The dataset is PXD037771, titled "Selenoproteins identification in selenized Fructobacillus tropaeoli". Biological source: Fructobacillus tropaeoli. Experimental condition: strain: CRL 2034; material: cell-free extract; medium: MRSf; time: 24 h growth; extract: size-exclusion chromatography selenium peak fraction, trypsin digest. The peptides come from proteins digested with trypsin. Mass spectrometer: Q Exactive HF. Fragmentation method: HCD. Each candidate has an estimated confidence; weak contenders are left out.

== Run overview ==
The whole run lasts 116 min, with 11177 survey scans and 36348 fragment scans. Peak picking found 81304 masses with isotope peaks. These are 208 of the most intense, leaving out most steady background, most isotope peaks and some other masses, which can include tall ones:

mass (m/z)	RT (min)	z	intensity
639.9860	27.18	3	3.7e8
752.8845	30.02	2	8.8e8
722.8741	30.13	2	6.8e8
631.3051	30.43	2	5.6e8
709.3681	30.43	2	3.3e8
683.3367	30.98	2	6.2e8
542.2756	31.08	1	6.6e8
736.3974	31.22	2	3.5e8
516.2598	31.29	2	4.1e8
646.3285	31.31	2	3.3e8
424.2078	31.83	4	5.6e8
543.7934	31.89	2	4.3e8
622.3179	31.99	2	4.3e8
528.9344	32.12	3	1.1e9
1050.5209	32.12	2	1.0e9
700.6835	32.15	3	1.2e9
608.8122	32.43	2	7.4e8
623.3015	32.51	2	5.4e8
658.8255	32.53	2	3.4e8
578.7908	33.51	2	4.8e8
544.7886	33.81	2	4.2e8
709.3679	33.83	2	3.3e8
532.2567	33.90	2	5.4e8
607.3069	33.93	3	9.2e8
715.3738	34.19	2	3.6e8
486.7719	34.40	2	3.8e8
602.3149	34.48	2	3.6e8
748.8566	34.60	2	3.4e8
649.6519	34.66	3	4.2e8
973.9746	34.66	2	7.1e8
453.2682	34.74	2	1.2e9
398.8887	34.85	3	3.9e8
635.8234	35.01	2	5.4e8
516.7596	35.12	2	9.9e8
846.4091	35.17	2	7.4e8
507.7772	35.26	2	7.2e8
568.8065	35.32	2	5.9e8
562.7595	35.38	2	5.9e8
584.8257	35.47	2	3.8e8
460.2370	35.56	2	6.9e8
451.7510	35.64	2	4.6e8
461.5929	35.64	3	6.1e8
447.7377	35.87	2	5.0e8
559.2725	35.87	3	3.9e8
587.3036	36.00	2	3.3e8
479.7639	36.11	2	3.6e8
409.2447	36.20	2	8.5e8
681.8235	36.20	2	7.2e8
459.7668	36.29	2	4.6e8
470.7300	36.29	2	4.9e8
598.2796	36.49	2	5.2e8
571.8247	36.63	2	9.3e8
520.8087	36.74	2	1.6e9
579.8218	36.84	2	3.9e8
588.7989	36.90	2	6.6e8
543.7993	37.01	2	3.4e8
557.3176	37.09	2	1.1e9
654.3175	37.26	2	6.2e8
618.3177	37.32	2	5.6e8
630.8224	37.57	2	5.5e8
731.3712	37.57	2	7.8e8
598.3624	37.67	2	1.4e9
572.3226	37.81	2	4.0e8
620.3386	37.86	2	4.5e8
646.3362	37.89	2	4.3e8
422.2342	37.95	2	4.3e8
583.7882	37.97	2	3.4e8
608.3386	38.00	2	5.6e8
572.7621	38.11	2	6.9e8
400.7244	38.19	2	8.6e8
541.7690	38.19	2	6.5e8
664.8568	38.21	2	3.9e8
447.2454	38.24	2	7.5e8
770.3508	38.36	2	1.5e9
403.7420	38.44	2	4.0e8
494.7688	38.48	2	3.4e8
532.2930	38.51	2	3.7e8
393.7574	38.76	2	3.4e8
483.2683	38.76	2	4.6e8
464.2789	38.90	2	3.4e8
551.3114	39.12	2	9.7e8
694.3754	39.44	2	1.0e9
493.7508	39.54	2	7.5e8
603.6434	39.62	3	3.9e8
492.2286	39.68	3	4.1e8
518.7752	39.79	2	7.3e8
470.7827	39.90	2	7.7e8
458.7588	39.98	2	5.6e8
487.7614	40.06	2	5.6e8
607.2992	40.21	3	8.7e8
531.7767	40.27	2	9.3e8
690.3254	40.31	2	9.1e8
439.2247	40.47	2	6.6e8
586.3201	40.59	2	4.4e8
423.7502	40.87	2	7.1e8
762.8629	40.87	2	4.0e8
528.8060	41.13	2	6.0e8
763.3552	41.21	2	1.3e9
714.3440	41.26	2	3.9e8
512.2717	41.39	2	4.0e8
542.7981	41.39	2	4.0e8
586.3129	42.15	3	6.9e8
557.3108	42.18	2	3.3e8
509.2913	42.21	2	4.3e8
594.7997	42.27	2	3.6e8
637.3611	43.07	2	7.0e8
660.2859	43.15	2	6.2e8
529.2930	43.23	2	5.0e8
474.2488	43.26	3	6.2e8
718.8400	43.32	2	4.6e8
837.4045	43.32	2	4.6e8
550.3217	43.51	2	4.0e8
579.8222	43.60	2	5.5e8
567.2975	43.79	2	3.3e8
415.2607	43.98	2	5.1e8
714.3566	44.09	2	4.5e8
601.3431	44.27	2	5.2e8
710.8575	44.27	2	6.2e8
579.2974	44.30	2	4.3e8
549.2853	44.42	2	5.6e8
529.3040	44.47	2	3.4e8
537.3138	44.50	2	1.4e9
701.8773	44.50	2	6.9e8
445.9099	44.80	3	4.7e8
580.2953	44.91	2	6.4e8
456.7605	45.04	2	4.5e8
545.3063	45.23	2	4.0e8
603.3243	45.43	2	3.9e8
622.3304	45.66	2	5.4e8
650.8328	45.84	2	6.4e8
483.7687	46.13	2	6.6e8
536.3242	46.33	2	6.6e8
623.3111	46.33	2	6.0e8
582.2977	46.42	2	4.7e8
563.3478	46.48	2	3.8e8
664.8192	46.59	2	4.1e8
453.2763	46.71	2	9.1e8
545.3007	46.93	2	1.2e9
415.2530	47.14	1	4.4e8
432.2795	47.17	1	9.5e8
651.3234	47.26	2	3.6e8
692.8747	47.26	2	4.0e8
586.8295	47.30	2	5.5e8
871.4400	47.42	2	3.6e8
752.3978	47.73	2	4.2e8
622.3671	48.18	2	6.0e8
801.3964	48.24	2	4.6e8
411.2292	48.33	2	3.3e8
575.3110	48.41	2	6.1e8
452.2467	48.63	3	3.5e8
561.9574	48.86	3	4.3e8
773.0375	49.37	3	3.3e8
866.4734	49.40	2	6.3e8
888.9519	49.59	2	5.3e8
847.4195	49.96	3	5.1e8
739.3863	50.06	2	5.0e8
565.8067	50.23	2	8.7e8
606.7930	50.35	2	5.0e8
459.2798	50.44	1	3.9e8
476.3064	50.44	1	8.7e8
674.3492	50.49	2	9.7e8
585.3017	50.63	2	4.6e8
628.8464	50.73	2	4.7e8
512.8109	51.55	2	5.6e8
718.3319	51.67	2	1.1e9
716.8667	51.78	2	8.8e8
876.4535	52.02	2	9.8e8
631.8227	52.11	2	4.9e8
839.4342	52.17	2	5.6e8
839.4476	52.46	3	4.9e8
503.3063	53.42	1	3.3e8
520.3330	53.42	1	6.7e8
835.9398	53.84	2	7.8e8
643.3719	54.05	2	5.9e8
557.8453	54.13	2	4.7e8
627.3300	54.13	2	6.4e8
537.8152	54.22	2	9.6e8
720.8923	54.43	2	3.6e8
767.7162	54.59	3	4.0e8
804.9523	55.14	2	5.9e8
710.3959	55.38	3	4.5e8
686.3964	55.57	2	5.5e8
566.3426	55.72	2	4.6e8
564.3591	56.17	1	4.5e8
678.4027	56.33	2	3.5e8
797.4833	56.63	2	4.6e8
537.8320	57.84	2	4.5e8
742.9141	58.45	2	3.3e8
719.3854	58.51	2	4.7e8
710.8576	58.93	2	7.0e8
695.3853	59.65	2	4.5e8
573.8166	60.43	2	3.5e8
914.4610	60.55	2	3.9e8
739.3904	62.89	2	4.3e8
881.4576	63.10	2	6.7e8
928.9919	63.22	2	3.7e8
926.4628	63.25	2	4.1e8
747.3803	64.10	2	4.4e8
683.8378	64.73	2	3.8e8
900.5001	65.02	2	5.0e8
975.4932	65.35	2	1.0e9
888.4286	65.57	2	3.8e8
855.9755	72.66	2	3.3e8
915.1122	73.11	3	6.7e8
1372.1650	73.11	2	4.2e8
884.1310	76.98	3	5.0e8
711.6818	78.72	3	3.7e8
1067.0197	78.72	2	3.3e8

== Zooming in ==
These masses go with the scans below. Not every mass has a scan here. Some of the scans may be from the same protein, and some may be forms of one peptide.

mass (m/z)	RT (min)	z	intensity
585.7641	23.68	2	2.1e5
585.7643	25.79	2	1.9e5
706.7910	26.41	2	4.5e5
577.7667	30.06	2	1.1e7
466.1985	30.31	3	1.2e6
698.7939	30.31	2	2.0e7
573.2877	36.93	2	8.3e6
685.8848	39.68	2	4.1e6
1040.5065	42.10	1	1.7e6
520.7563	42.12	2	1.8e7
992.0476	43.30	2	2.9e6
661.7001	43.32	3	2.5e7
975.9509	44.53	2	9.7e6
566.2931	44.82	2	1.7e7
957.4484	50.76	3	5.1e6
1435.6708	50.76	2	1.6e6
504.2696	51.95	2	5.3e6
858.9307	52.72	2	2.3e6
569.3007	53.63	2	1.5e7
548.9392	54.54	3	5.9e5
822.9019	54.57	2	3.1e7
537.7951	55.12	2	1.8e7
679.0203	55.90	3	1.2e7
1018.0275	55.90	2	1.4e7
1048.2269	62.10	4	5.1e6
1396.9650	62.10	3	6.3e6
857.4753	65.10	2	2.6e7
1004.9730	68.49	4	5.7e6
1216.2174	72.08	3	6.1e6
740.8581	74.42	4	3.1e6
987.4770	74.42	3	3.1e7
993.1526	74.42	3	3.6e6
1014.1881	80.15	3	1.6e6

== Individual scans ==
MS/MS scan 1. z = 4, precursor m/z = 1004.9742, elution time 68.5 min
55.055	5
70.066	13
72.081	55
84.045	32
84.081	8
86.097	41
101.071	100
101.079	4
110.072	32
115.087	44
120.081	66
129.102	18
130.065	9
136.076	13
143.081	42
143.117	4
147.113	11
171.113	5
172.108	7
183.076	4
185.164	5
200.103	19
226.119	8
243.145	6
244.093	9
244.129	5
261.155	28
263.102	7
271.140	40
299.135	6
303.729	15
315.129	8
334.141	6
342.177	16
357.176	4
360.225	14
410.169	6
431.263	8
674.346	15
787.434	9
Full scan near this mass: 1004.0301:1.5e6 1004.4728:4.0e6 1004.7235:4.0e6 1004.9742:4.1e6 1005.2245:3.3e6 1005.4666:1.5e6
Assignments: 101.071 = immonium Q | 120.081 = immonium F | 72.081 = immonium V | 115.087 = a2 | 143.081 = b2 | 86.097 = immonium L/I | 271.140 = b3 | 84.045 = immonium E-18 | 110.072 = immonium H | 261.155 = y2 | 200.103 = internal AQ | 129.102 = y1-18 | 342.177 = b4 | 674.346 = y6 | 360.225 = y3 | 136.076 = immonium Y | 70.066 = immonium P | 147.113 = y1 | 787.434 = y7 | 244.093 = internal NE | 315.129 = internal NEA | 431.263 = y4 | 84.081 = immonium K-17 | 263.102 = internal FD | 172.108 = internal AQ-28 | 243.145 = a3 | 334.141 = internal FDA | 410.169 = internal FFD | 171.113 = internal AV | 244.129 = y2-17 | 143.117 = internal AV-28 | 357.176 = internal INE
First choice: AAQATDIVLHDNYTGDESYHYPWFFDAVINEAVNK picked at isotope +3 [85%]
Source protein: Peptidoglycan transglycosylase/transpeptidas e (MrcB) (R53137_KAKDMLNK_00607, A0ABN9YPG0)

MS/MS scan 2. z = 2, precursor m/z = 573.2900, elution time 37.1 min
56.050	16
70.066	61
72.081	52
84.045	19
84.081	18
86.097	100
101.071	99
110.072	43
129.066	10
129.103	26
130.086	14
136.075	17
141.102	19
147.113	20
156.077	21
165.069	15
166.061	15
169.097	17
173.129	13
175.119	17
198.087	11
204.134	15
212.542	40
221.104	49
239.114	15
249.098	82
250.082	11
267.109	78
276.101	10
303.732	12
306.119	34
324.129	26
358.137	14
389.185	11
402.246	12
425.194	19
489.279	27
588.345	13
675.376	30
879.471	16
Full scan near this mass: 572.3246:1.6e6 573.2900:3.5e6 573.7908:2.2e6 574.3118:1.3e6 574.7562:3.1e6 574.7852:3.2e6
Assignments: 86.097 = immonium L/I | 249.098 = b2-18 | 267.109 = b2 | 72.081 = immonium V | 110.072 = immonium H | 306.119 = b3-18 | 675.376 = y7 | 489.279 = y5 | 324.129 = b3 | 84.045 = immonium E-18 | 175.119 = y1 | 879.471 = y9 | 239.114 = a2 | 588.345 = y6 | 402.246 = y4
First choice: EHGFSVSGLGR [99%]
Source protein: Peptidoglycan transglycosylase/transpeptidas e (MrcB) (R53137_KAKDMLNK_00607, A0ABN9YPG0)

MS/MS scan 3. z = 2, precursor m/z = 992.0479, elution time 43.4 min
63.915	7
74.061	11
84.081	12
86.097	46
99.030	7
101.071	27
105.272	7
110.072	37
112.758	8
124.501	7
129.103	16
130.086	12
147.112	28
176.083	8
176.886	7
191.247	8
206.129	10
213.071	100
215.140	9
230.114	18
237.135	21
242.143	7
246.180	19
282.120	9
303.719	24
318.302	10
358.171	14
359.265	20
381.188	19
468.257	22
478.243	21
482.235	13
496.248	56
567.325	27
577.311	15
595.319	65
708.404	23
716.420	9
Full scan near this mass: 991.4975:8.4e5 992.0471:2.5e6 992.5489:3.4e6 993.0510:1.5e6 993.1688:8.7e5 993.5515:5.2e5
Assignments: 595.319 = b6 | 496.248 = b5 | 86.097 = immonium L/I | 110.072 = immonium H | 147.112 = y1 | 101.071 = immonium Q | 567.325 = a6 | 708.404 = b7 | 468.257 = a5 | 237.135 = internal HV | 478.243 = b5-18 | 359.265 = y3 | 381.188 = internal GSHV | 246.180 = y2 | 230.114 = internal TQ | 129.103 = y1-18 | 577.311 = b6-18 | 358.171 = internal TQQ | 84.081 = immonium K-17 | 130.086 = y1-17 | 74.061 = immonium T | 282.120 = internal GSH | 716.420 = y6 | 215.140 = b2
First choice: LTGSHVISGGGSTITQQLVK [90%]
Source protein: Peptidoglycan transglycosylase/transpeptidas e (MrcB) (R53137_KAKDMLNK_00607, A0ABN9YPG0)

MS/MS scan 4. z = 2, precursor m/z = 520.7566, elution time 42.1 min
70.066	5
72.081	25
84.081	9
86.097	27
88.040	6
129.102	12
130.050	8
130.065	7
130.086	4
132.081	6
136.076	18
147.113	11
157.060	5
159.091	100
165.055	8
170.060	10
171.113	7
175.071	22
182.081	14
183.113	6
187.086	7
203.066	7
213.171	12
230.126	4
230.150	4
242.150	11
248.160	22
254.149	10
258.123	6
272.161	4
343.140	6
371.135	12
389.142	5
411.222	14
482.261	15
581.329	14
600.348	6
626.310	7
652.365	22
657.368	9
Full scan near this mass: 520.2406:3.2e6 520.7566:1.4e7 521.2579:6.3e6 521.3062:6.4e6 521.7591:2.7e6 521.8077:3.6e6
Assignments: 159.091 = immonium W | 72.081 = immonium V | 652.365 = y6 | 175.071 = a2 | 248.160 = y2 | 136.076 = immonium Y | 482.261 = y4 | 581.329 = y5 | 411.222 = y3 | 129.102 = y1-18 | 371.135 = b3-18 | 147.113 = y1 | 242.150 = internal AVA | 84.081 = immonium K-17 | 171.113 = internal AV | 203.066 = b2 | 88.040 = a1 | 258.123 = internal WA | 389.142 = b3 | 130.086 = y1-17 | 230.150 = y2-18 | 230.126 = internal WA-28
First choice: DSWAVAYTK [99%]
Source protein: Peptidoglycan transglycosylase/transpeptidas e (MrcB) (R53137_KAKDMLNK_00607, A0ABN9YPG0)

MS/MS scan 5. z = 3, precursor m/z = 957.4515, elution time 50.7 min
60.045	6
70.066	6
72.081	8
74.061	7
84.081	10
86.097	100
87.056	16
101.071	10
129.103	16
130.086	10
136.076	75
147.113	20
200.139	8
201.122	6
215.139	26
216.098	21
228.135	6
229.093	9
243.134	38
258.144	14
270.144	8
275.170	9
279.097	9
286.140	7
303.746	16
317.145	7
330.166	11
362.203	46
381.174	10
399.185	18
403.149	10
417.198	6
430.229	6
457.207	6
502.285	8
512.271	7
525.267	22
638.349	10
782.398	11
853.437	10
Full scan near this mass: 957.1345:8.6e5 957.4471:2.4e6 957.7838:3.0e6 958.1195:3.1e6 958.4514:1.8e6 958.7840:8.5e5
Assignments: 86.097 = immonium L/I | 136.076 = immonium Y | 362.203 = y3 | 243.134 = b2 | 215.139 = a2 | 525.267 = y4 | 216.098 = internal SQ | 147.113 = y1 | 399.185 = b4-18 | 87.056 = immonium N | 129.103 = y1-18 | 258.144 = y2-17 | 782.398 = y7 | 330.166 = b3 | 84.081 = immonium K-17 | 101.071 = immonium Q | 130.086 = y1-17 | 853.437 = y8 | 638.349 = y5 | 229.093 = internal NN | 279.097 = internal YD | 275.170 = y2 | 200.139 = internal NI-28 | 512.271 = b5-18 | 74.061 = y1^2+ | 317.145 = internal SQT | 228.135 = internal NI | 201.122 = internal SL | 60.045 = immonium S | 417.198 = b4 | 430.229 = internal LSQT
First choice: LESSLSQTTNIYDSSNNYAGSLYSQK [90%]
Source protein: Peptidoglycan transglycosylase/transpeptidas e (MrcB) (R53137_KAKDMLNK_00607, A0ABN9YPG0)

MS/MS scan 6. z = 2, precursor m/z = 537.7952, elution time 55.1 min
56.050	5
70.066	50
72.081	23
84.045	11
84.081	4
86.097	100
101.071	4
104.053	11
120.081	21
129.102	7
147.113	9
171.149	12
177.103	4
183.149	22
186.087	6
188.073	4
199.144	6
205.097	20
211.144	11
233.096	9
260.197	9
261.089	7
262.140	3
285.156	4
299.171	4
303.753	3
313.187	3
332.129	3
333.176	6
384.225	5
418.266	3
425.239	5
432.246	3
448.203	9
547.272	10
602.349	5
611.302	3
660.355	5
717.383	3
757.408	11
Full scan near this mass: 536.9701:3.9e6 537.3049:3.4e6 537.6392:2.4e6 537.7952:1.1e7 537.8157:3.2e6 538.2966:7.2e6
Assignments: 86.097 = immonium L/I | 70.066 = immonium P | 72.081 = immonium V | 183.149 = internal LP-28 | 120.081 = immonium F | 205.097 = b2 | 211.144 = internal LP | 757.408 = y7 | 547.272 = y5 | 147.113 = y1 | 448.203 = y4 | 129.102 = y1-18 | 333.176 = y3 | 660.355 = y6 | 425.239 = internal PLVD | 177.103 = a2 | 84.081 = immonium K-17 | 262.140 = y2 | 611.302 = internal PLVDAD
First choice: FGLPLVDADK [99%]
Source protein: Peptidoglycan transglycosylase/transpeptidas e (MrcB) (R53137_KAKDMLNK_00607, A0ABN9YPG0)
Likely interfering peptide: VVNALGQPIDGLGDLK (3+), giving 199.144 = b2 | 260.197 = y2 | 313.187 = b3 | 384.225 = b4 | 432.246 = y4 | 602.349 = y6

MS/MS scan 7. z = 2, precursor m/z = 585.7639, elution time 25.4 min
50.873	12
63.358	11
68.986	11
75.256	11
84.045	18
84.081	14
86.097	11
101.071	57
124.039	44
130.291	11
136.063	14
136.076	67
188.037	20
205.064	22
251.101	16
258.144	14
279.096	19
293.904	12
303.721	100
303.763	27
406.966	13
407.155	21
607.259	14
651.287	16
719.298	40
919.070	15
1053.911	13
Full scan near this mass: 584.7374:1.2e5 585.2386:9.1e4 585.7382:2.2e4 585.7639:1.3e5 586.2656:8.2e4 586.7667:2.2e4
Assignments: 136.076 = immonium Y | 101.071 = immonium Q | 407.155 = b3 | 279.096 = b2 | 84.045 = immonium Q-17 | 651.287 = y5 | 251.101 = a2 | 86.097 = immonium L/I
First choice: YDQISQNM(ox)R [90%]
Source protein: Peptidoglycan transglycosylase/transpeptidas e (MrcB) (R53137_KAKDMLNK_00607, A0ABN9YPG0)

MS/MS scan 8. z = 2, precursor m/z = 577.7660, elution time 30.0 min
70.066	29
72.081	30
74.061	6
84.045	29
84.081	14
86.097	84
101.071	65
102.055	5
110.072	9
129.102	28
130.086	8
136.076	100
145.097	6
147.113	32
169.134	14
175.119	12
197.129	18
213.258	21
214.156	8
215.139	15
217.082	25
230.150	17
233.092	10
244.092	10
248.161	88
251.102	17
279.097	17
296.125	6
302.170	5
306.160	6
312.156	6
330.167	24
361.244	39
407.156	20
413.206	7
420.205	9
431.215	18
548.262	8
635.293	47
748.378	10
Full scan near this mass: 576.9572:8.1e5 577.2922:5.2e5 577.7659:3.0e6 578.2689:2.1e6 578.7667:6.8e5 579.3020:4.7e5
Relative to scan 7, the neutral mass is about 16.00 Da lighter. The peaks in common include that scan's b2 and b3. Moved by the same mass: that scan's y5 to 635.293.
Assignments: 136.076 = immonium Y | 86.097 = immonium L/I | 101.071 = immonium Q | 635.293 = y5 | 84.045 = immonium Q-17 | 407.156 = b3 | 279.097 = b2 | 251.102 = a2 | 175.119 = y1 | 748.378 = y6 | 420.205 = y3 | 548.262 = y4 | 306.160 = y2
First choice: YDQISQNMR [99%]
Source protein: Peptidoglycan transglycosylase/transpeptidas e (MrcB) (R53137_KAKDMLNK_00607, A0ABN9YPG0)

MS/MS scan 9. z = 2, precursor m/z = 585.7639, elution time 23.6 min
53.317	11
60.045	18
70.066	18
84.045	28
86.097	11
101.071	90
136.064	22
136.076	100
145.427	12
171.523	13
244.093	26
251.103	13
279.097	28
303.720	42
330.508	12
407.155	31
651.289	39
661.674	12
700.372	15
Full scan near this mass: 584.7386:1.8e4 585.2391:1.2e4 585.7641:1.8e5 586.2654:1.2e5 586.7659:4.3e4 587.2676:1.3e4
Same precursor as scan 7, but 2 min earlier. Shared peaks include scan 7's b2, b3 and y5.
Assignments: 136.076 = immonium Y | 101.071 = immonium Q | 651.289 = y5 | 407.155 = b3 | 279.097 = b2 | 84.045 = immonium Q-17 | 244.093 = internal DQ | 60.045 = immonium S | 700.372 = y6-64 | 251.103 = a2 | 86.097 = immonium L/I
First choice: YDQISQNM(ox)R [90%]
Source protein: Peptidoglycan transglycosylase/transpeptidas e (MrcB) (R53137_KAKDMLNK_00607, A0ABN9YPG0)

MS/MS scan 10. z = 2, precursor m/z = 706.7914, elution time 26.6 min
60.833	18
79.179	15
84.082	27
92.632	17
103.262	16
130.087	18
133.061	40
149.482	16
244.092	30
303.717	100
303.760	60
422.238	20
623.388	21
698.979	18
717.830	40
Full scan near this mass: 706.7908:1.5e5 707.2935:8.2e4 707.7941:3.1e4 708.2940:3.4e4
Assignments: 244.092 = b2 | 84.082 = immonium K-17 | 422.238 = y3 | 130.087 = y1-17
First choice: DQENM(ox)QNDFQK [60%]
Source protein: Peptidoglycan transglycosylase/transpeptidas e (MrcB) (R53137_KAKDMLNK_00607, A0ABN9YPG0), if the peptide is right

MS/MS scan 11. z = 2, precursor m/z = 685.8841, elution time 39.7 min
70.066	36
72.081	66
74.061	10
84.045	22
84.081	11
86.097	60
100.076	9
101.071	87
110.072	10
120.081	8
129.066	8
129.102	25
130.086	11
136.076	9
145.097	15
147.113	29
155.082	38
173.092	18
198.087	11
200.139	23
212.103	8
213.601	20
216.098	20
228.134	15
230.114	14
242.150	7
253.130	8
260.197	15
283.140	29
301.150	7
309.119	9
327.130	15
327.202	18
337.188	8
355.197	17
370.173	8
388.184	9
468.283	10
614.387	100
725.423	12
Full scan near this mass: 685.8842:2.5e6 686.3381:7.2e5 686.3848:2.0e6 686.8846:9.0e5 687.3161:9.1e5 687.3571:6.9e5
Assignments: 614.387 = y6 | 101.071 = immonium Q | 86.097 = immonium L/I | 155.082 = b2-18 | 70.066 = immonium P | 283.140 = b3-18 | 147.113 = y1 | 129.102 = y1-18 | 84.045 = immonium Q-17 | 216.098 = internal QS | 173.092 = b2 | 355.197 = internal PGSI | 145.097 = a2 | 260.197 = y2 | 230.114 = internal TQ | 725.423 = y7-17 | 84.081 = immonium K-17 | 198.087 = internal QS-18 | 130.086 = y1-17 | 468.283 = internal PGSII | 74.061 = immonium T | 388.184 = b4 | 212.103 = internal TQ-18 | 370.173 = b4-18 | 301.150 = b3 | 242.150 = internal QL
First choice: ATQSQLQPGSIIK [99%]
Source protein: Peptidoglycan transglycosylase/transpeptidas e (MrcB) (R53137_KAKDMLNK_00607, A0ABN9YPG0)

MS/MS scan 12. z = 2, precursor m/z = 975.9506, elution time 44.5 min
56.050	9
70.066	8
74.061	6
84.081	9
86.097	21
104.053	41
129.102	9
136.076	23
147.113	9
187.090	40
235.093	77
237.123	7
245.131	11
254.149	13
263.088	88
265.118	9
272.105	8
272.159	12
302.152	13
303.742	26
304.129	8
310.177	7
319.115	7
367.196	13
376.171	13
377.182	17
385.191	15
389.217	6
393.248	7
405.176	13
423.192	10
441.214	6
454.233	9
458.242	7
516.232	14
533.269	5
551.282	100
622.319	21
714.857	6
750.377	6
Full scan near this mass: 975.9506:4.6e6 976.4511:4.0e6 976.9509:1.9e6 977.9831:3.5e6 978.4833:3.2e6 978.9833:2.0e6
Assignments: 551.282 = y5 | 263.088 = b2 | 235.093 = a2 | 104.053 = immonium M | 136.076 = immonium Y | 86.097 = immonium L/I | 622.319 = y6 | 516.232 = b5-18 | 376.171 = b3 | 367.196 = y3 | 254.149 = internal LGT-18 | 405.176 = internal PSGY | 302.152 = internal MLG | 272.159 = internal LGT | 245.131 = internal ML | 147.113 = y1 | 265.118 = internal TY | 84.081 = immonium K-17 | 129.102 = y1-18 | 454.233 = y4 | 70.066 = immonium P | 310.177 = y2 | 237.123 = internal TY-28 | 74.061 = immonium T | 750.377 = y8 | 533.269 = y5-18
First choice: MMLGTYTSGTGTGAAPSGYK [90%]
Source protein: Peptidoglycan transglycosylase/transpeptidas e (MrcB) (R53137_KAKDMLNK_00607, A0ABN9YPG0)

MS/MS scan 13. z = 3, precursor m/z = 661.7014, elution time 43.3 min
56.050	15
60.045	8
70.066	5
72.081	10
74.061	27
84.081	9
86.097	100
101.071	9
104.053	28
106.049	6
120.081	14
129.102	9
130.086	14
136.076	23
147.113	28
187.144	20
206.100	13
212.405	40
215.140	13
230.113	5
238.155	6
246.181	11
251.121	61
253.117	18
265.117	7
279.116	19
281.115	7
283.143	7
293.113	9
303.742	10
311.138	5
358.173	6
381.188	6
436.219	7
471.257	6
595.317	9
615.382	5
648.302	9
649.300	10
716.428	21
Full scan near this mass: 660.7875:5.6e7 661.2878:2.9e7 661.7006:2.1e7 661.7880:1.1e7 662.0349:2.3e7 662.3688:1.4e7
The same neutral mass as scan 3, at another charge and at about the same time. The peaks in common include scan 3's b2, b6, y1, y2 and y6.
Assignments: 86.097 = immonium L/I | 147.113 = y1 | 74.061 = y1^2+ | 716.428 = y6 | 187.144 = a2 | 130.086 = y1-17 | 215.140 = b2 | 246.181 = y2 | 72.081 = immonium V | 595.317 = b6 | 129.102 = y1-18 | 101.071 = immonium Q | 84.081 = immonium K-17 | 60.045 = immonium S | 358.173 = internal TQQ | 471.257 = internal ITQQ | 381.188 = internal GSHV | 615.382 = y5 | 230.113 = internal TQ
First choice: LTGSHVISGGGSTITQQLVK [90%]
Source protein: Peptidoglycan transglycosylase/transpeptidas e (MrcB) (R53137_KAKDMLNK_00607, A0ABN9YPG0)

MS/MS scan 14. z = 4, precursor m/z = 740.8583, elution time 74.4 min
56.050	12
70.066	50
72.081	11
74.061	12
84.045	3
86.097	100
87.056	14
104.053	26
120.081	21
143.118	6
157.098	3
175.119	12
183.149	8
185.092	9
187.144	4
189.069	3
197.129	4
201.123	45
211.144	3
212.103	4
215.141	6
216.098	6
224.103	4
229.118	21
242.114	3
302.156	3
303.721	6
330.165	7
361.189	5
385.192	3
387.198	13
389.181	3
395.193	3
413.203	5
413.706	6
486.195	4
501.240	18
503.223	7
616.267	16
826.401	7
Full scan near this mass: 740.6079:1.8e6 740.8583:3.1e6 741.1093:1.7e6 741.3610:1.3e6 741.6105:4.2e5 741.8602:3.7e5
Assignments: 86.097 = immonium L/I | 70.066 = immonium P | 201.123 = a2 | 104.053 = immonium M | 120.081 = immonium F | 229.118 = b2 | 501.240 = y4 | 616.267 = y5 | 87.056 = immonium N | 387.198 = y3 | 175.119 = y1 | 74.061 = immonium T | 185.092 = internal PS | 183.149 = internal PI-28 | 503.223 = internal PSGFN | 826.401 = y7 | 330.165 = b3 | 413.706 = y7^2+ | 215.141 = internal LT | 216.098 = internal TN | 413.203 = b4-18 | 197.129 = internal LT-18 | 224.103 = internal PSG-18 | 212.103 = internal NP | 187.144 = internal LT-28 | 157.098 = internal PS-28 | 189.069 = internal GM | 389.181 = internal PSGF | 242.114 = internal PSG | 84.045 = immonium E-18 | 211.144 = internal PI
First choice: DLTTEQAATLAGMLTNPSGFNPIDNPDR picked at isotope +1 [85%]
Source protein: Peptidoglycan transglycosylase/transpeptidas e (MrcB) (R53137_KAKDMLNK_00607, A0ABN9YPG0)

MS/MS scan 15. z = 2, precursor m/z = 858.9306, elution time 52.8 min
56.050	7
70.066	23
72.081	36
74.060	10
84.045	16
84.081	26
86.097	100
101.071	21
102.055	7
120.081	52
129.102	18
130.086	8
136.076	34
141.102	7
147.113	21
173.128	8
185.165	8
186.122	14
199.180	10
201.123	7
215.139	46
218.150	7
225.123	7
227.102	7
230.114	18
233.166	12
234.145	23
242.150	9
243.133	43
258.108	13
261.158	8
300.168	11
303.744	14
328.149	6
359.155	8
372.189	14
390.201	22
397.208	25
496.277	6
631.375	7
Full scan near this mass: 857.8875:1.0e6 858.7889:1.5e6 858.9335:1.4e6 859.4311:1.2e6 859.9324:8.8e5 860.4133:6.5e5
Assignments: 86.097 = immonium L/I | 120.081 = immonium F | 215.139 = a2 | 243.133 = b2 | 72.081 = immonium V | 136.076 = immonium Y | 84.081 = immonium K-17 | 397.208 = y3 | 234.145 = y2 | 390.201 = b3 | 101.071 = immonium Q | 147.113 = y1 | 129.102 = y1-18 | 230.114 = internal EQ-28 | 84.045 = immonium E-18 | 372.189 = b3-18 | 258.108 = internal EQ | 233.166 = internal IF-28 | 261.158 = internal IF | 130.086 = y1-17 | 173.128 = internal LS-28 | 201.123 = internal LS | 225.123 = b2-18 | 102.055 = a1 | 496.277 = y4
First choice: EIFLSM(ox)QVEQVYSK [90%]
Source protein: Peptidoglycan transglycosylase/transpeptidas e (MrcB) (R53137_KAKDMLNK_00607, A0ABN9YPG0)

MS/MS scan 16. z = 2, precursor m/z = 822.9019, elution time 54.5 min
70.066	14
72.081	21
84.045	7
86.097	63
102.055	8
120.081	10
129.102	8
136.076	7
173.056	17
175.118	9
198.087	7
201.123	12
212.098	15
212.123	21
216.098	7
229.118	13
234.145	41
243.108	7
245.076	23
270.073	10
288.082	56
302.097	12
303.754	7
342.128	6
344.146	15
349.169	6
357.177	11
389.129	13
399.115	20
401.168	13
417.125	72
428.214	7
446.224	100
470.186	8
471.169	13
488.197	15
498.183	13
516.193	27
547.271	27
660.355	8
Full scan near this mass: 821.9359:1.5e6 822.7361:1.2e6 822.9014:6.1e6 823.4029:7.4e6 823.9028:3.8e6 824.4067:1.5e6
Assignments: 446.224 = y4 | 417.125 = b4 | 86.097 = immonium L/I | 288.082 = b3 | 234.145 = y2 | 547.271 = y5 | 516.193 = b5 | 245.076 = internal DE | 72.081 = immonium V | 399.115 = b4-18 | 173.056 = b2 | 344.146 = internal DEV | 488.197 = a5 | 70.066 = immonium P | 498.183 = b5-18 | 389.129 = a4 | 401.168 = internal GDEV | 229.118 = internal EV | 201.123 = internal EV-28 | 302.097 = internal GDE | 357.177 = internal IGAD | 270.073 = b3-18 | 129.102 = y1-18 | 102.055 = immonium E | 660.355 = y6 | 84.045 = immonium E-18 | 428.214 = y4-18 | 349.169 = y3
First choice: DGDEVIGADILTPDSK [99%]
Source protein: DNA gyrase subunit A (gyrA, A0A3F3H0R1)

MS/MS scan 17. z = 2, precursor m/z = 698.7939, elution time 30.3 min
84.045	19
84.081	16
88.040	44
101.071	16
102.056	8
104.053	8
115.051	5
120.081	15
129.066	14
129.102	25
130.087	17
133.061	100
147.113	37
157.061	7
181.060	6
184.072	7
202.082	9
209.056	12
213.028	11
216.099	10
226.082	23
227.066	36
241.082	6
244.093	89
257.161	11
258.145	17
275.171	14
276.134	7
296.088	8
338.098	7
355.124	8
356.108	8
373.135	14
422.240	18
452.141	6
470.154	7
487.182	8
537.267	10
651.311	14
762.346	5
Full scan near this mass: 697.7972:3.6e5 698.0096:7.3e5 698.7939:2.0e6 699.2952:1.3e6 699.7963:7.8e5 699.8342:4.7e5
Assignments: 244.093 = b2 | 88.040 = a1 | 147.113 = y1 | 227.066 = b2-17 | 129.102 = y1-18 | 226.082 = b2-18 | 84.045 = immonium E-18 | 422.240 = y3 | 258.145 = y2-17 | 130.087 = y1-17 | 84.081 = immonium K-17 | 101.071 = immonium Q | 120.081 = immonium F | 651.311 = y5 | 373.135 = b3 | 275.171 = y2 | 257.161 = y2-18 | 537.267 = y4 | 216.099 = a2 | 355.124 = b3-18 | 356.108 = b3-17 | 104.053 = immonium M | 102.056 = immonium E | 487.182 = b4 | 470.154 = b4-17 | 276.134 = internal FQ | 762.346 = y6-17
First choice: DQENMQNDFQK [98%]
Source protein: Peptidoglycan transglycosylase/transpeptidas e (MrcB) (R53137_KAKDMLNK_00607, A0ABN9YPG0)

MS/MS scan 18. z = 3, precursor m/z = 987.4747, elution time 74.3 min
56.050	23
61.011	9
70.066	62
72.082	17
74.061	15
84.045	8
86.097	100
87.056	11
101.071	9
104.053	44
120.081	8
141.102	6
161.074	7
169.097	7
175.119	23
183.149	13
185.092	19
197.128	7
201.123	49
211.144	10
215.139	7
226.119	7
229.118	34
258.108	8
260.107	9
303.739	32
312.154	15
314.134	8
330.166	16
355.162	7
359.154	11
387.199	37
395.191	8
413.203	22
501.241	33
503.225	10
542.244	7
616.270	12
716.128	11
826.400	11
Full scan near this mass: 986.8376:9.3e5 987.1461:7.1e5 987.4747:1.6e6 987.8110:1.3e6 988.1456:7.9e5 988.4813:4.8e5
Assignments: 86.097 = immonium L/I | 70.066 = immonium P | 201.123 = a2 | 104.053 = immonium M | 387.199 = y3 | 229.118 = b2 | 501.241 = y4 | 175.119 = y1 | 413.203 = b4-18 | 185.092 = internal PS | 330.166 = b3 | 74.061 = immonium T | 312.154 = b3-18 | 183.149 = internal PI-28 | 616.270 = y5 | 87.056 = immonium N | 359.154 = internal TEQ | 826.400 = y7 | 211.144 = internal PI | 503.225 = internal PSGFN | 101.071 = immonium Q | 260.107 = internal AGM | 120.081 = immonium F | 258.108 = internal EQ | 84.045 = immonium E-18 | 542.244 = b5-18 | 197.128 = internal LT-18 | 215.139 = internal LT
First choice: DLTTEQAATLAGMLTNPSGFNPIDNPDR picked at isotope +1 [80%]
Source protein: Peptidoglycan transglycosylase/transpeptidas e (MrcB) (R53137_KAKDMLNK_00607, A0ABN9YPG0), if the peptide is right

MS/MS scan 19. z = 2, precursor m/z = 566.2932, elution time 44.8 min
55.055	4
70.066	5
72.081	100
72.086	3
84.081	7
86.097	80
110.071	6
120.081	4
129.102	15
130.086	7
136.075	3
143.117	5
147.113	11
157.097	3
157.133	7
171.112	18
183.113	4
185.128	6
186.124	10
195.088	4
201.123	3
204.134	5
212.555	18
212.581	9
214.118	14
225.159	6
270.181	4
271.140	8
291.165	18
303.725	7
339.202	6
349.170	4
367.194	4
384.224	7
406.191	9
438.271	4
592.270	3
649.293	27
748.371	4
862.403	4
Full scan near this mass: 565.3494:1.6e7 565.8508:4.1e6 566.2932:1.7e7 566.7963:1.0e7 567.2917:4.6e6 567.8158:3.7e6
Assignments: 72.081 = immonium V | 86.097 = immonium L/I | 649.293 = y6 | 291.165 = y3 | 171.112 = b2 | 129.102 = y1-18 | 214.118 = internal VN | 147.113 = y1 | 186.124 = y2-18 | 406.191 = y4 | 271.140 = internal GVN | 384.224 = b4 | 130.086 = y1-17 | 84.081 = immonium K-17 | 143.117 = a2 | 204.134 = y2 | 270.181 = b3 | 862.403 = y8 | 367.194 = b4-17 | 748.371 = y7 | 592.270 = y5 | 157.097 = internal GV
First choice: LGVNVGWDSGK [99%]
Source protein: Peptidoglycan transglycosylase/transpeptidas e (MrcB) (R53137_KAKDMLNK_00607, A0ABN9YPG0)

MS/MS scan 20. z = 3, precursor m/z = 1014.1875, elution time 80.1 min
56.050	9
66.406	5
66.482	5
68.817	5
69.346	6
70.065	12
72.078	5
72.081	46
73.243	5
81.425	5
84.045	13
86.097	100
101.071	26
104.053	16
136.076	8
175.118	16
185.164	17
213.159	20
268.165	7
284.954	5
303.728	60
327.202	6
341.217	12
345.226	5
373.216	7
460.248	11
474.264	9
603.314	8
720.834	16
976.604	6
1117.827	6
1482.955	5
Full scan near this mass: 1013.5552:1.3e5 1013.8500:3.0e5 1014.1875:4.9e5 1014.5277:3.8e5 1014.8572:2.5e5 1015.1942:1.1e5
Assignments: 86.097 = immonium L/I | 72.081 = immonium V | 101.071 = immonium Q | 213.159 = b2 | 185.164 = a2 | 104.053 = immonium M | 175.118 = y1 | 84.045 = immonium E-18 | 341.217 = b3 | 474.264 = y4 | 136.076 = immonium Y | 603.314 = y5 | 327.202 = internal NIV | 345.226 = y3
First choice: VLQTDGLQNIVIATMNGYSVTFAEEAVR picked at isotope +1 [55%]
Source protein: DNA gyrase subunit A (gyrA, A0A3F3H0R1), if the peptide is right

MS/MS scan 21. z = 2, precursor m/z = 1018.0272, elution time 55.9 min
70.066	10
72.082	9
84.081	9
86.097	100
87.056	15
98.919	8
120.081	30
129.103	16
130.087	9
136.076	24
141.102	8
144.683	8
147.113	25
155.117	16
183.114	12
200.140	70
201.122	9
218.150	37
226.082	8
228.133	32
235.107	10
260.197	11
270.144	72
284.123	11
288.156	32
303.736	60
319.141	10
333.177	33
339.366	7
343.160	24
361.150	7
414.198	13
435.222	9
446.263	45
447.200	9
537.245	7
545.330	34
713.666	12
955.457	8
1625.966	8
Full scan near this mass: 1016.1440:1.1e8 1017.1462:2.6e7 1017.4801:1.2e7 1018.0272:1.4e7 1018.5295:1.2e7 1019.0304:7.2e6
Assignments: 86.097 = immonium L/I | 270.144 = b3-18 | 200.140 = y2-18 | 446.263 = y4 | 218.150 = y2 | 545.330 = y5 | 333.177 = y3 | 288.156 = b3 | 120.081 = immonium F | 147.113 = y1 | 129.103 = y1-18 | 87.056 = immonium N | 319.141 = internal FGN | 72.082 = immonium V | 201.122 = y2-17 | 130.087 = y1-17 | 435.222 = b4 | 447.200 = internal FGNQ | 84.081 = immonium K-17
First choice: SSLFGNQSQAQAASIVLDAK [90%]
Source protein: Peptidoglycan transglycosylase/transpeptidas e (MrcB) (R53137_KAKDMLNK_00607, A0ABN9YPG0)

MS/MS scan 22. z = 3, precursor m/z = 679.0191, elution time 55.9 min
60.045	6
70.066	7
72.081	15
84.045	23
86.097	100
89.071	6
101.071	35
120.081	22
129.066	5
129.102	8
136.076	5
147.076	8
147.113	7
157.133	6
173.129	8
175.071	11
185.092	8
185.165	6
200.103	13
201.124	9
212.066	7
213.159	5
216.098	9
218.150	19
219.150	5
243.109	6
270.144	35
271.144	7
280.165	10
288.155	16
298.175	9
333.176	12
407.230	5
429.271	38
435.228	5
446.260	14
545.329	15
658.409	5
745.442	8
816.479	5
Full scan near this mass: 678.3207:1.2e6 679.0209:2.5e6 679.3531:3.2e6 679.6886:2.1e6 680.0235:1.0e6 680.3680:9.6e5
The same neutral mass as scan 21, in a different charge state and at about the same time. Shared peaks include scan 21's b3, y1, y2, y3, y4 and y5.
Assignments: 86.097 = immonium L/I | 101.071 = immonium Q | 270.144 = b3-18 | 84.045 = immonium Q-17 | 120.081 = immonium F | 218.150 = y2 | 288.155 = b3 | 545.329 = y5 | 72.081 = immonium V | 446.260 = y4 | 200.103 = internal QA | 333.176 = y3 | 175.071 = b2 | 201.124 = y2-17 | 216.098 = internal QS | 129.102 = y1-18 | 745.442 = y7 | 147.076 = a2 | 147.113 = y1 | 60.045 = a1 | 185.165 = internal IV-28 | 243.109 = internal NQ | 816.479 = y8 | 658.409 = y6 | 213.159 = internal IV
First choice: SSLFGNQSQAQAASIVLDAK [99%]
Source protein: Peptidoglycan transglycosylase/transpeptidas e (MrcB) (R53137_KAKDMLNK_00607, A0ABN9YPG0)

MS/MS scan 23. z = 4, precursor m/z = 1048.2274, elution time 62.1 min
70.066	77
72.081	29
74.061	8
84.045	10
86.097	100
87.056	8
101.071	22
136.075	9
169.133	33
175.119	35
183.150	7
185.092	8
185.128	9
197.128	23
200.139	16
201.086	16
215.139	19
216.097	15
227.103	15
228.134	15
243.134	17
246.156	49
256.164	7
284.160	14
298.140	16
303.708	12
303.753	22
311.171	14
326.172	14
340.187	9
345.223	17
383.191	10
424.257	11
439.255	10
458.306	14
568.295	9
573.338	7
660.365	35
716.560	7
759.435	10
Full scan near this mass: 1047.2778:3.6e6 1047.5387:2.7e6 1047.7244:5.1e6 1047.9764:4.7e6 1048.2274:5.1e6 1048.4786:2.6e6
Assignments: 86.097 = immonium L/I | 70.066 = immonium P | 246.156 = y2 | 175.119 = y1 | 660.365 = y6 | 169.133 = internal PV-28 | 72.081 = immonium V | 197.128 = internal PV | 101.071 = immonium Q | 215.139 = a2 | 345.223 = y3 | 243.134 = b2 | 298.140 = internal PEA | 200.139 = internal QV-28 | 201.086 = internal EA | 227.103 = internal EP | 216.097 = internal SQ | 228.134 = internal QV | 284.160 = internal SPV | 458.306 = y4 | 326.172 = internal EPV | 439.255 = b4 | 84.045 = immonium E-18 | 759.435 = y7 | 185.128 = internal AL | 568.295 = b5 | 340.187 = b3 | 185.092 = internal SP | 87.056 = immonium N | 256.164 = internal AAL | 573.338 = y5
First choice: LEPVEMDDESPEAALAESQEEADNSQSPVSDQVSDLVAR picked at isotope +3 [85%]
Source protein: DNA gyrase subunit A (gyrA, A0A3F3H0R1)

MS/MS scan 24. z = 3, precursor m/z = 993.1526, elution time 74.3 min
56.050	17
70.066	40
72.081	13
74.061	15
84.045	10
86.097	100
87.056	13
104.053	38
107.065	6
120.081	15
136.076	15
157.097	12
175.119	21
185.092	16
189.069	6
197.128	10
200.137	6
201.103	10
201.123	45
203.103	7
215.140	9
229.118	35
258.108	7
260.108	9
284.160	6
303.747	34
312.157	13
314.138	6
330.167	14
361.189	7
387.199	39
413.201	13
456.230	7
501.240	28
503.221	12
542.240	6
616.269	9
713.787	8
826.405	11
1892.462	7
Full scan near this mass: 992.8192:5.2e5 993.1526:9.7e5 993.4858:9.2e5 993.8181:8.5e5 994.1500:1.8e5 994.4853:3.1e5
Assignments: 86.097 = immonium L/I | 201.123 = a2 | 70.066 = immonium P | 387.199 = y3 | 104.053 = immonium M | 229.118 = b2 | 501.240 = y4 | 175.119 = y1 | 185.092 = internal PS | 120.081 = immonium F | 74.061 = immonium T | 330.167 = b3 | 413.201 = b4-18 | 312.157 = b3-18 | 87.056 = immonium N | 157.097 = internal PS-28 | 503.221 = internal PSGFN | 826.405 = y7 | 197.128 = internal LT-18 | 84.045 = immonium E-18 | 616.269 = y5 | 215.140 = internal LT | 203.103 = internal TT | 258.108 = internal EQ | 542.240 = b5-18
First choice: DLTTEQAATLAGM(ox)LTNPSGFNPIDNPDR picked at isotope +2 [80%]; or DLTTEQAATLAGM(ox)LTNPSGFN(deam)PIDNPDR picked at isotope +1 [5%]
Either deamidation, or the instrument picked a heavier isotope.
Source protein: Peptidoglycan transglycosylase/transpeptidas e (MrcB) (R53137_KAKDMLNK_00607, A0ABN9YPG0)

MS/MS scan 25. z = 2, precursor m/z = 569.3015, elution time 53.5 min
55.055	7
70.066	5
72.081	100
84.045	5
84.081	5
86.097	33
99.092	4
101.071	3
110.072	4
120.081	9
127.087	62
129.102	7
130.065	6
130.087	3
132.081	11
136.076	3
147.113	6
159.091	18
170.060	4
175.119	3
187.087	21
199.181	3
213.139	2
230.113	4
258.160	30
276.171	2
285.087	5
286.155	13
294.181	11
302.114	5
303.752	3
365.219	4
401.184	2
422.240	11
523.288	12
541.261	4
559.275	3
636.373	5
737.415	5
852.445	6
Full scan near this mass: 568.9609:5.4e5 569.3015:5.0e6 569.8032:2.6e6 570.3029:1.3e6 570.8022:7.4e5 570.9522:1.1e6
Assignments: 72.081 = immonium V | 86.097 = immonium L/I | 258.160 = a2 | 159.091 = immonium W | 286.155 = b2 | 523.288 = y5 | 422.240 = y4 | 294.181 = y2 | 120.081 = immonium F | 129.102 = y1-18 | 147.113 = y1 | 852.445 = y8 | 84.081 = immonium K-17 | 737.415 = y7 | 636.373 = y6 | 302.114 = internal WD | 230.113 = internal TGA | 365.219 = y3 | 130.087 = y1-17 | 276.171 = y2-18 | 401.184 = b3
First choice: VWDTITGAFK [99%]
Source protein: Peptidoglycan transglycosylase/transpeptidas e (MrcB) (R53137_KAKDMLNK_00607, A0ABN9YPG0)

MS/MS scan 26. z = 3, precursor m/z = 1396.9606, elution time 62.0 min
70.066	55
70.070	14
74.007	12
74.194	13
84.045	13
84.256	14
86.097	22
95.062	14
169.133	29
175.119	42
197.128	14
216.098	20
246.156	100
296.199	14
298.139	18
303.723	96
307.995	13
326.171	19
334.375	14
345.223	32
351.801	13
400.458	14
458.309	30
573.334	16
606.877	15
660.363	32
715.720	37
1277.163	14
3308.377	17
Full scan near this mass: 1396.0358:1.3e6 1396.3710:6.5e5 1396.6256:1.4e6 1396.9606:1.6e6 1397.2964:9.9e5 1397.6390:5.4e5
Assignments: 246.156 = y2 | 70.066 = immonium P | 175.119 = y1 | 345.223 = y3 | 660.363 = y6 | 458.309 = y4 | 169.133 = internal PV-28 | 86.097 = immonium L/I | 216.098 = internal SQ | 326.171 = internal EPV | 298.139 = internal PEA | 573.334 = y5 | 197.128 = internal PV | 84.045 = immonium E-18
First choice: LEPVEMDDESPEAALAESQEEADN(deam)SQSPVSDQVSDLVAR picked at isotope +1 [25%]; or LEPVEMDDESPEAALAESQEEADNSQSPVSDQVSDLVAR picked at isotope +2 [15%]; or LEPVEMDDESPEAALAESQEEADNSQ(deam)SPVSDQVSDLVAR picked at isotope +1 [10%]; or LEPVEMDDESPEAALAESQEEADNSQSPVSDQ(deam)VSDLVAR picked at isotope +1 [5%]
Either deamidation, or the instrument picked a heavier isotope.
Source protein: DNA gyrase subunit A (gyrA, A0A3F3H0R1), if the peptide is right

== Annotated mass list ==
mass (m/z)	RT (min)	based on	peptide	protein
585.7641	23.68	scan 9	YDQISQNM(ox)R	Peptidoglycan transglycosylase/transpeptidas e (MrcB) (A0ABN9YPG0)
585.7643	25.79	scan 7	YDQISQNM(ox)R	Peptidoglycan transglycosylase/transpeptidas e (MrcB) (A0ABN9YPG0)
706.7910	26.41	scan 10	DQENM(ox)QNDFQK (uncertain)	Peptidoglycan transglycosylase/transpeptidas e (MrcB) (A0ABN9YPG0), if the peptide is right
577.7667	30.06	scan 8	YDQISQNMR	Peptidoglycan transglycosylase/transpeptidas e (MrcB) (A0ABN9YPG0)
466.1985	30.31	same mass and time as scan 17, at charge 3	DQENMQNDFQK	Peptidoglycan transglycosylase/transpeptidas e (MrcB) (A0ABN9YPG0)
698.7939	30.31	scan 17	DQENMQNDFQK	Peptidoglycan transglycosylase/transpeptidas e (MrcB) (A0ABN9YPG0)
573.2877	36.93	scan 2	EHGFSVSGLGR	Peptidoglycan transglycosylase/transpeptidas e (MrcB) (A0ABN9YPG0)
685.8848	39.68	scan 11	ATQSQLQPGSIIK	Peptidoglycan transglycosylase/transpeptidas e (MrcB) (A0ABN9YPG0)
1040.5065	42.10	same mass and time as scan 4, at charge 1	DSWAVAYTK	Peptidoglycan transglycosylase/transpeptidas e (MrcB) (A0ABN9YPG0)
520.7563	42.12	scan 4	DSWAVAYTK	Peptidoglycan transglycosylase/transpeptidas e (MrcB) (A0ABN9YPG0)
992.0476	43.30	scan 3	LTGSHVISGGGSTITQQLVK	Peptidoglycan transglycosylase/transpeptidas e (MrcB) (A0ABN9YPG0)
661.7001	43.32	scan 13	LTGSHVISGGGSTITQQLVK	Peptidoglycan transglycosylase/transpeptidas e (MrcB) (A0ABN9YPG0)
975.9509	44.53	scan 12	MMLGTYTSGTGTGAAPSGYK	Peptidoglycan transglycosylase/transpeptidas e (MrcB) (A0ABN9YPG0)
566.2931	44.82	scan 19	LGVNVGWDSGK	Peptidoglycan transglycosylase/transpeptidas e (MrcB) (A0ABN9YPG0)
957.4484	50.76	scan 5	LESSLSQTTNIYDSSNNYAGSLYSQK	Peptidoglycan transglycosylase/transpeptidas e (MrcB) (A0ABN9YPG0)
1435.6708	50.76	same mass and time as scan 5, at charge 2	LESSLSQTTNIYDSSNNYAGSLYSQK	Peptidoglycan transglycosylase/transpeptidas e (MrcB) (A0ABN9YPG0)
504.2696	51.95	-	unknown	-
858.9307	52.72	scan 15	EIFLSM(ox)QVEQVYSK	Peptidoglycan transglycosylase/transpeptidas e (MrcB) (A0ABN9YPG0)
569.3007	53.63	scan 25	VWDTITGAFK	Peptidoglycan transglycosylase/transpeptidas e (MrcB) (A0ABN9YPG0)
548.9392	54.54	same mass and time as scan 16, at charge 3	DGDEVIGADILTPDSK	gyrA
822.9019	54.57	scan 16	DGDEVIGADILTPDSK	gyrA
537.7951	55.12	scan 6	FGLPLVDADK	Peptidoglycan transglycosylase/transpeptidas e (MrcB) (A0ABN9YPG0)
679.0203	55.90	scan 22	SSLFGNQSQAQAASIVLDAK	Peptidoglycan transglycosylase/transpeptidas e (MrcB) (A0ABN9YPG0)
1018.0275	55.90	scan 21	SSLFGNQSQAQAASIVLDAK	Peptidoglycan transglycosylase/transpeptidas e (MrcB) (A0ABN9YPG0)
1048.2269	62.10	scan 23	LEPVEMDDESPEAALAESQEEADNSQSPVSDQVSDLVAR picked at isotope +3	gyrA
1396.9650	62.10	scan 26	LEPVEMDDESPEAALAESQEEADN(deam)SQSPVSDQVSDLVAR picked at isotope +1 (only a guess)	gyrA, if the peptide is right
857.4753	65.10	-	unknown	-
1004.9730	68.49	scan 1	AAQATDIVLHDNYTGDESYHYPWFFDAVINEAVNK picked at isotope +3	Peptidoglycan transglycosylase/transpeptidas e (MrcB) (A0ABN9YPG0)
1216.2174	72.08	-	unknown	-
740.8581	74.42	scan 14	DLTTEQAATLAGMLTNPSGFNPIDNPDR picked at isotope +1	Peptidoglycan transglycosylase/transpeptidas e (MrcB) (A0ABN9YPG0)
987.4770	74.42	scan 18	DLTTEQAATLAGMLTNPSGFNPIDNPDR picked at isotope +1 (uncertain)	Peptidoglycan transglycosylase/transpeptidas e (MrcB) (A0ABN9YPG0), if the peptide is right
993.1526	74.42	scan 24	DLTTEQAATLAGM(ox)LTNPSGFNPIDNPDR picked at isotope +2 (uncertain)	Peptidoglycan transglycosylase/transpeptidas e (MrcB) (A0ABN9YPG0)
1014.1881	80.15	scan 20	VLQTDGLQNIVIATMNGYSVTFAEEAVR picked at isotope +1 (uncertain)	gyrA, if the peptide is right

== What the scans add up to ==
- Scans 1, 2, 3, 4, 5, 6, 7, 8, 9, 11, 12, 13, 14, 15, 17, 19, 21, 22, 24 and 25: 15 peptides of Peptidoglycan transglycosylase/transpeptidas e (MrcB) (R53137_KAKDMLNK_00607, A0ABN9YPG0). These scans cover residues 56-81, 87-95, 109-119, 129-148, 164-177, 211-238, 263-297, 320-350, 373-385, 450-460, 462-471, 542-561, 583-591 and 682-691 of its 691 residues. Scans 10 and 18 may belong here too.
- Scans 16 and 23: 2 peptides of DNA gyrase subunit A (gyrA, A0A3F3H0R1). These scans cover residues 697-712 and 808-846 of its 858 residues. Scans 20 and 26 may belong here too.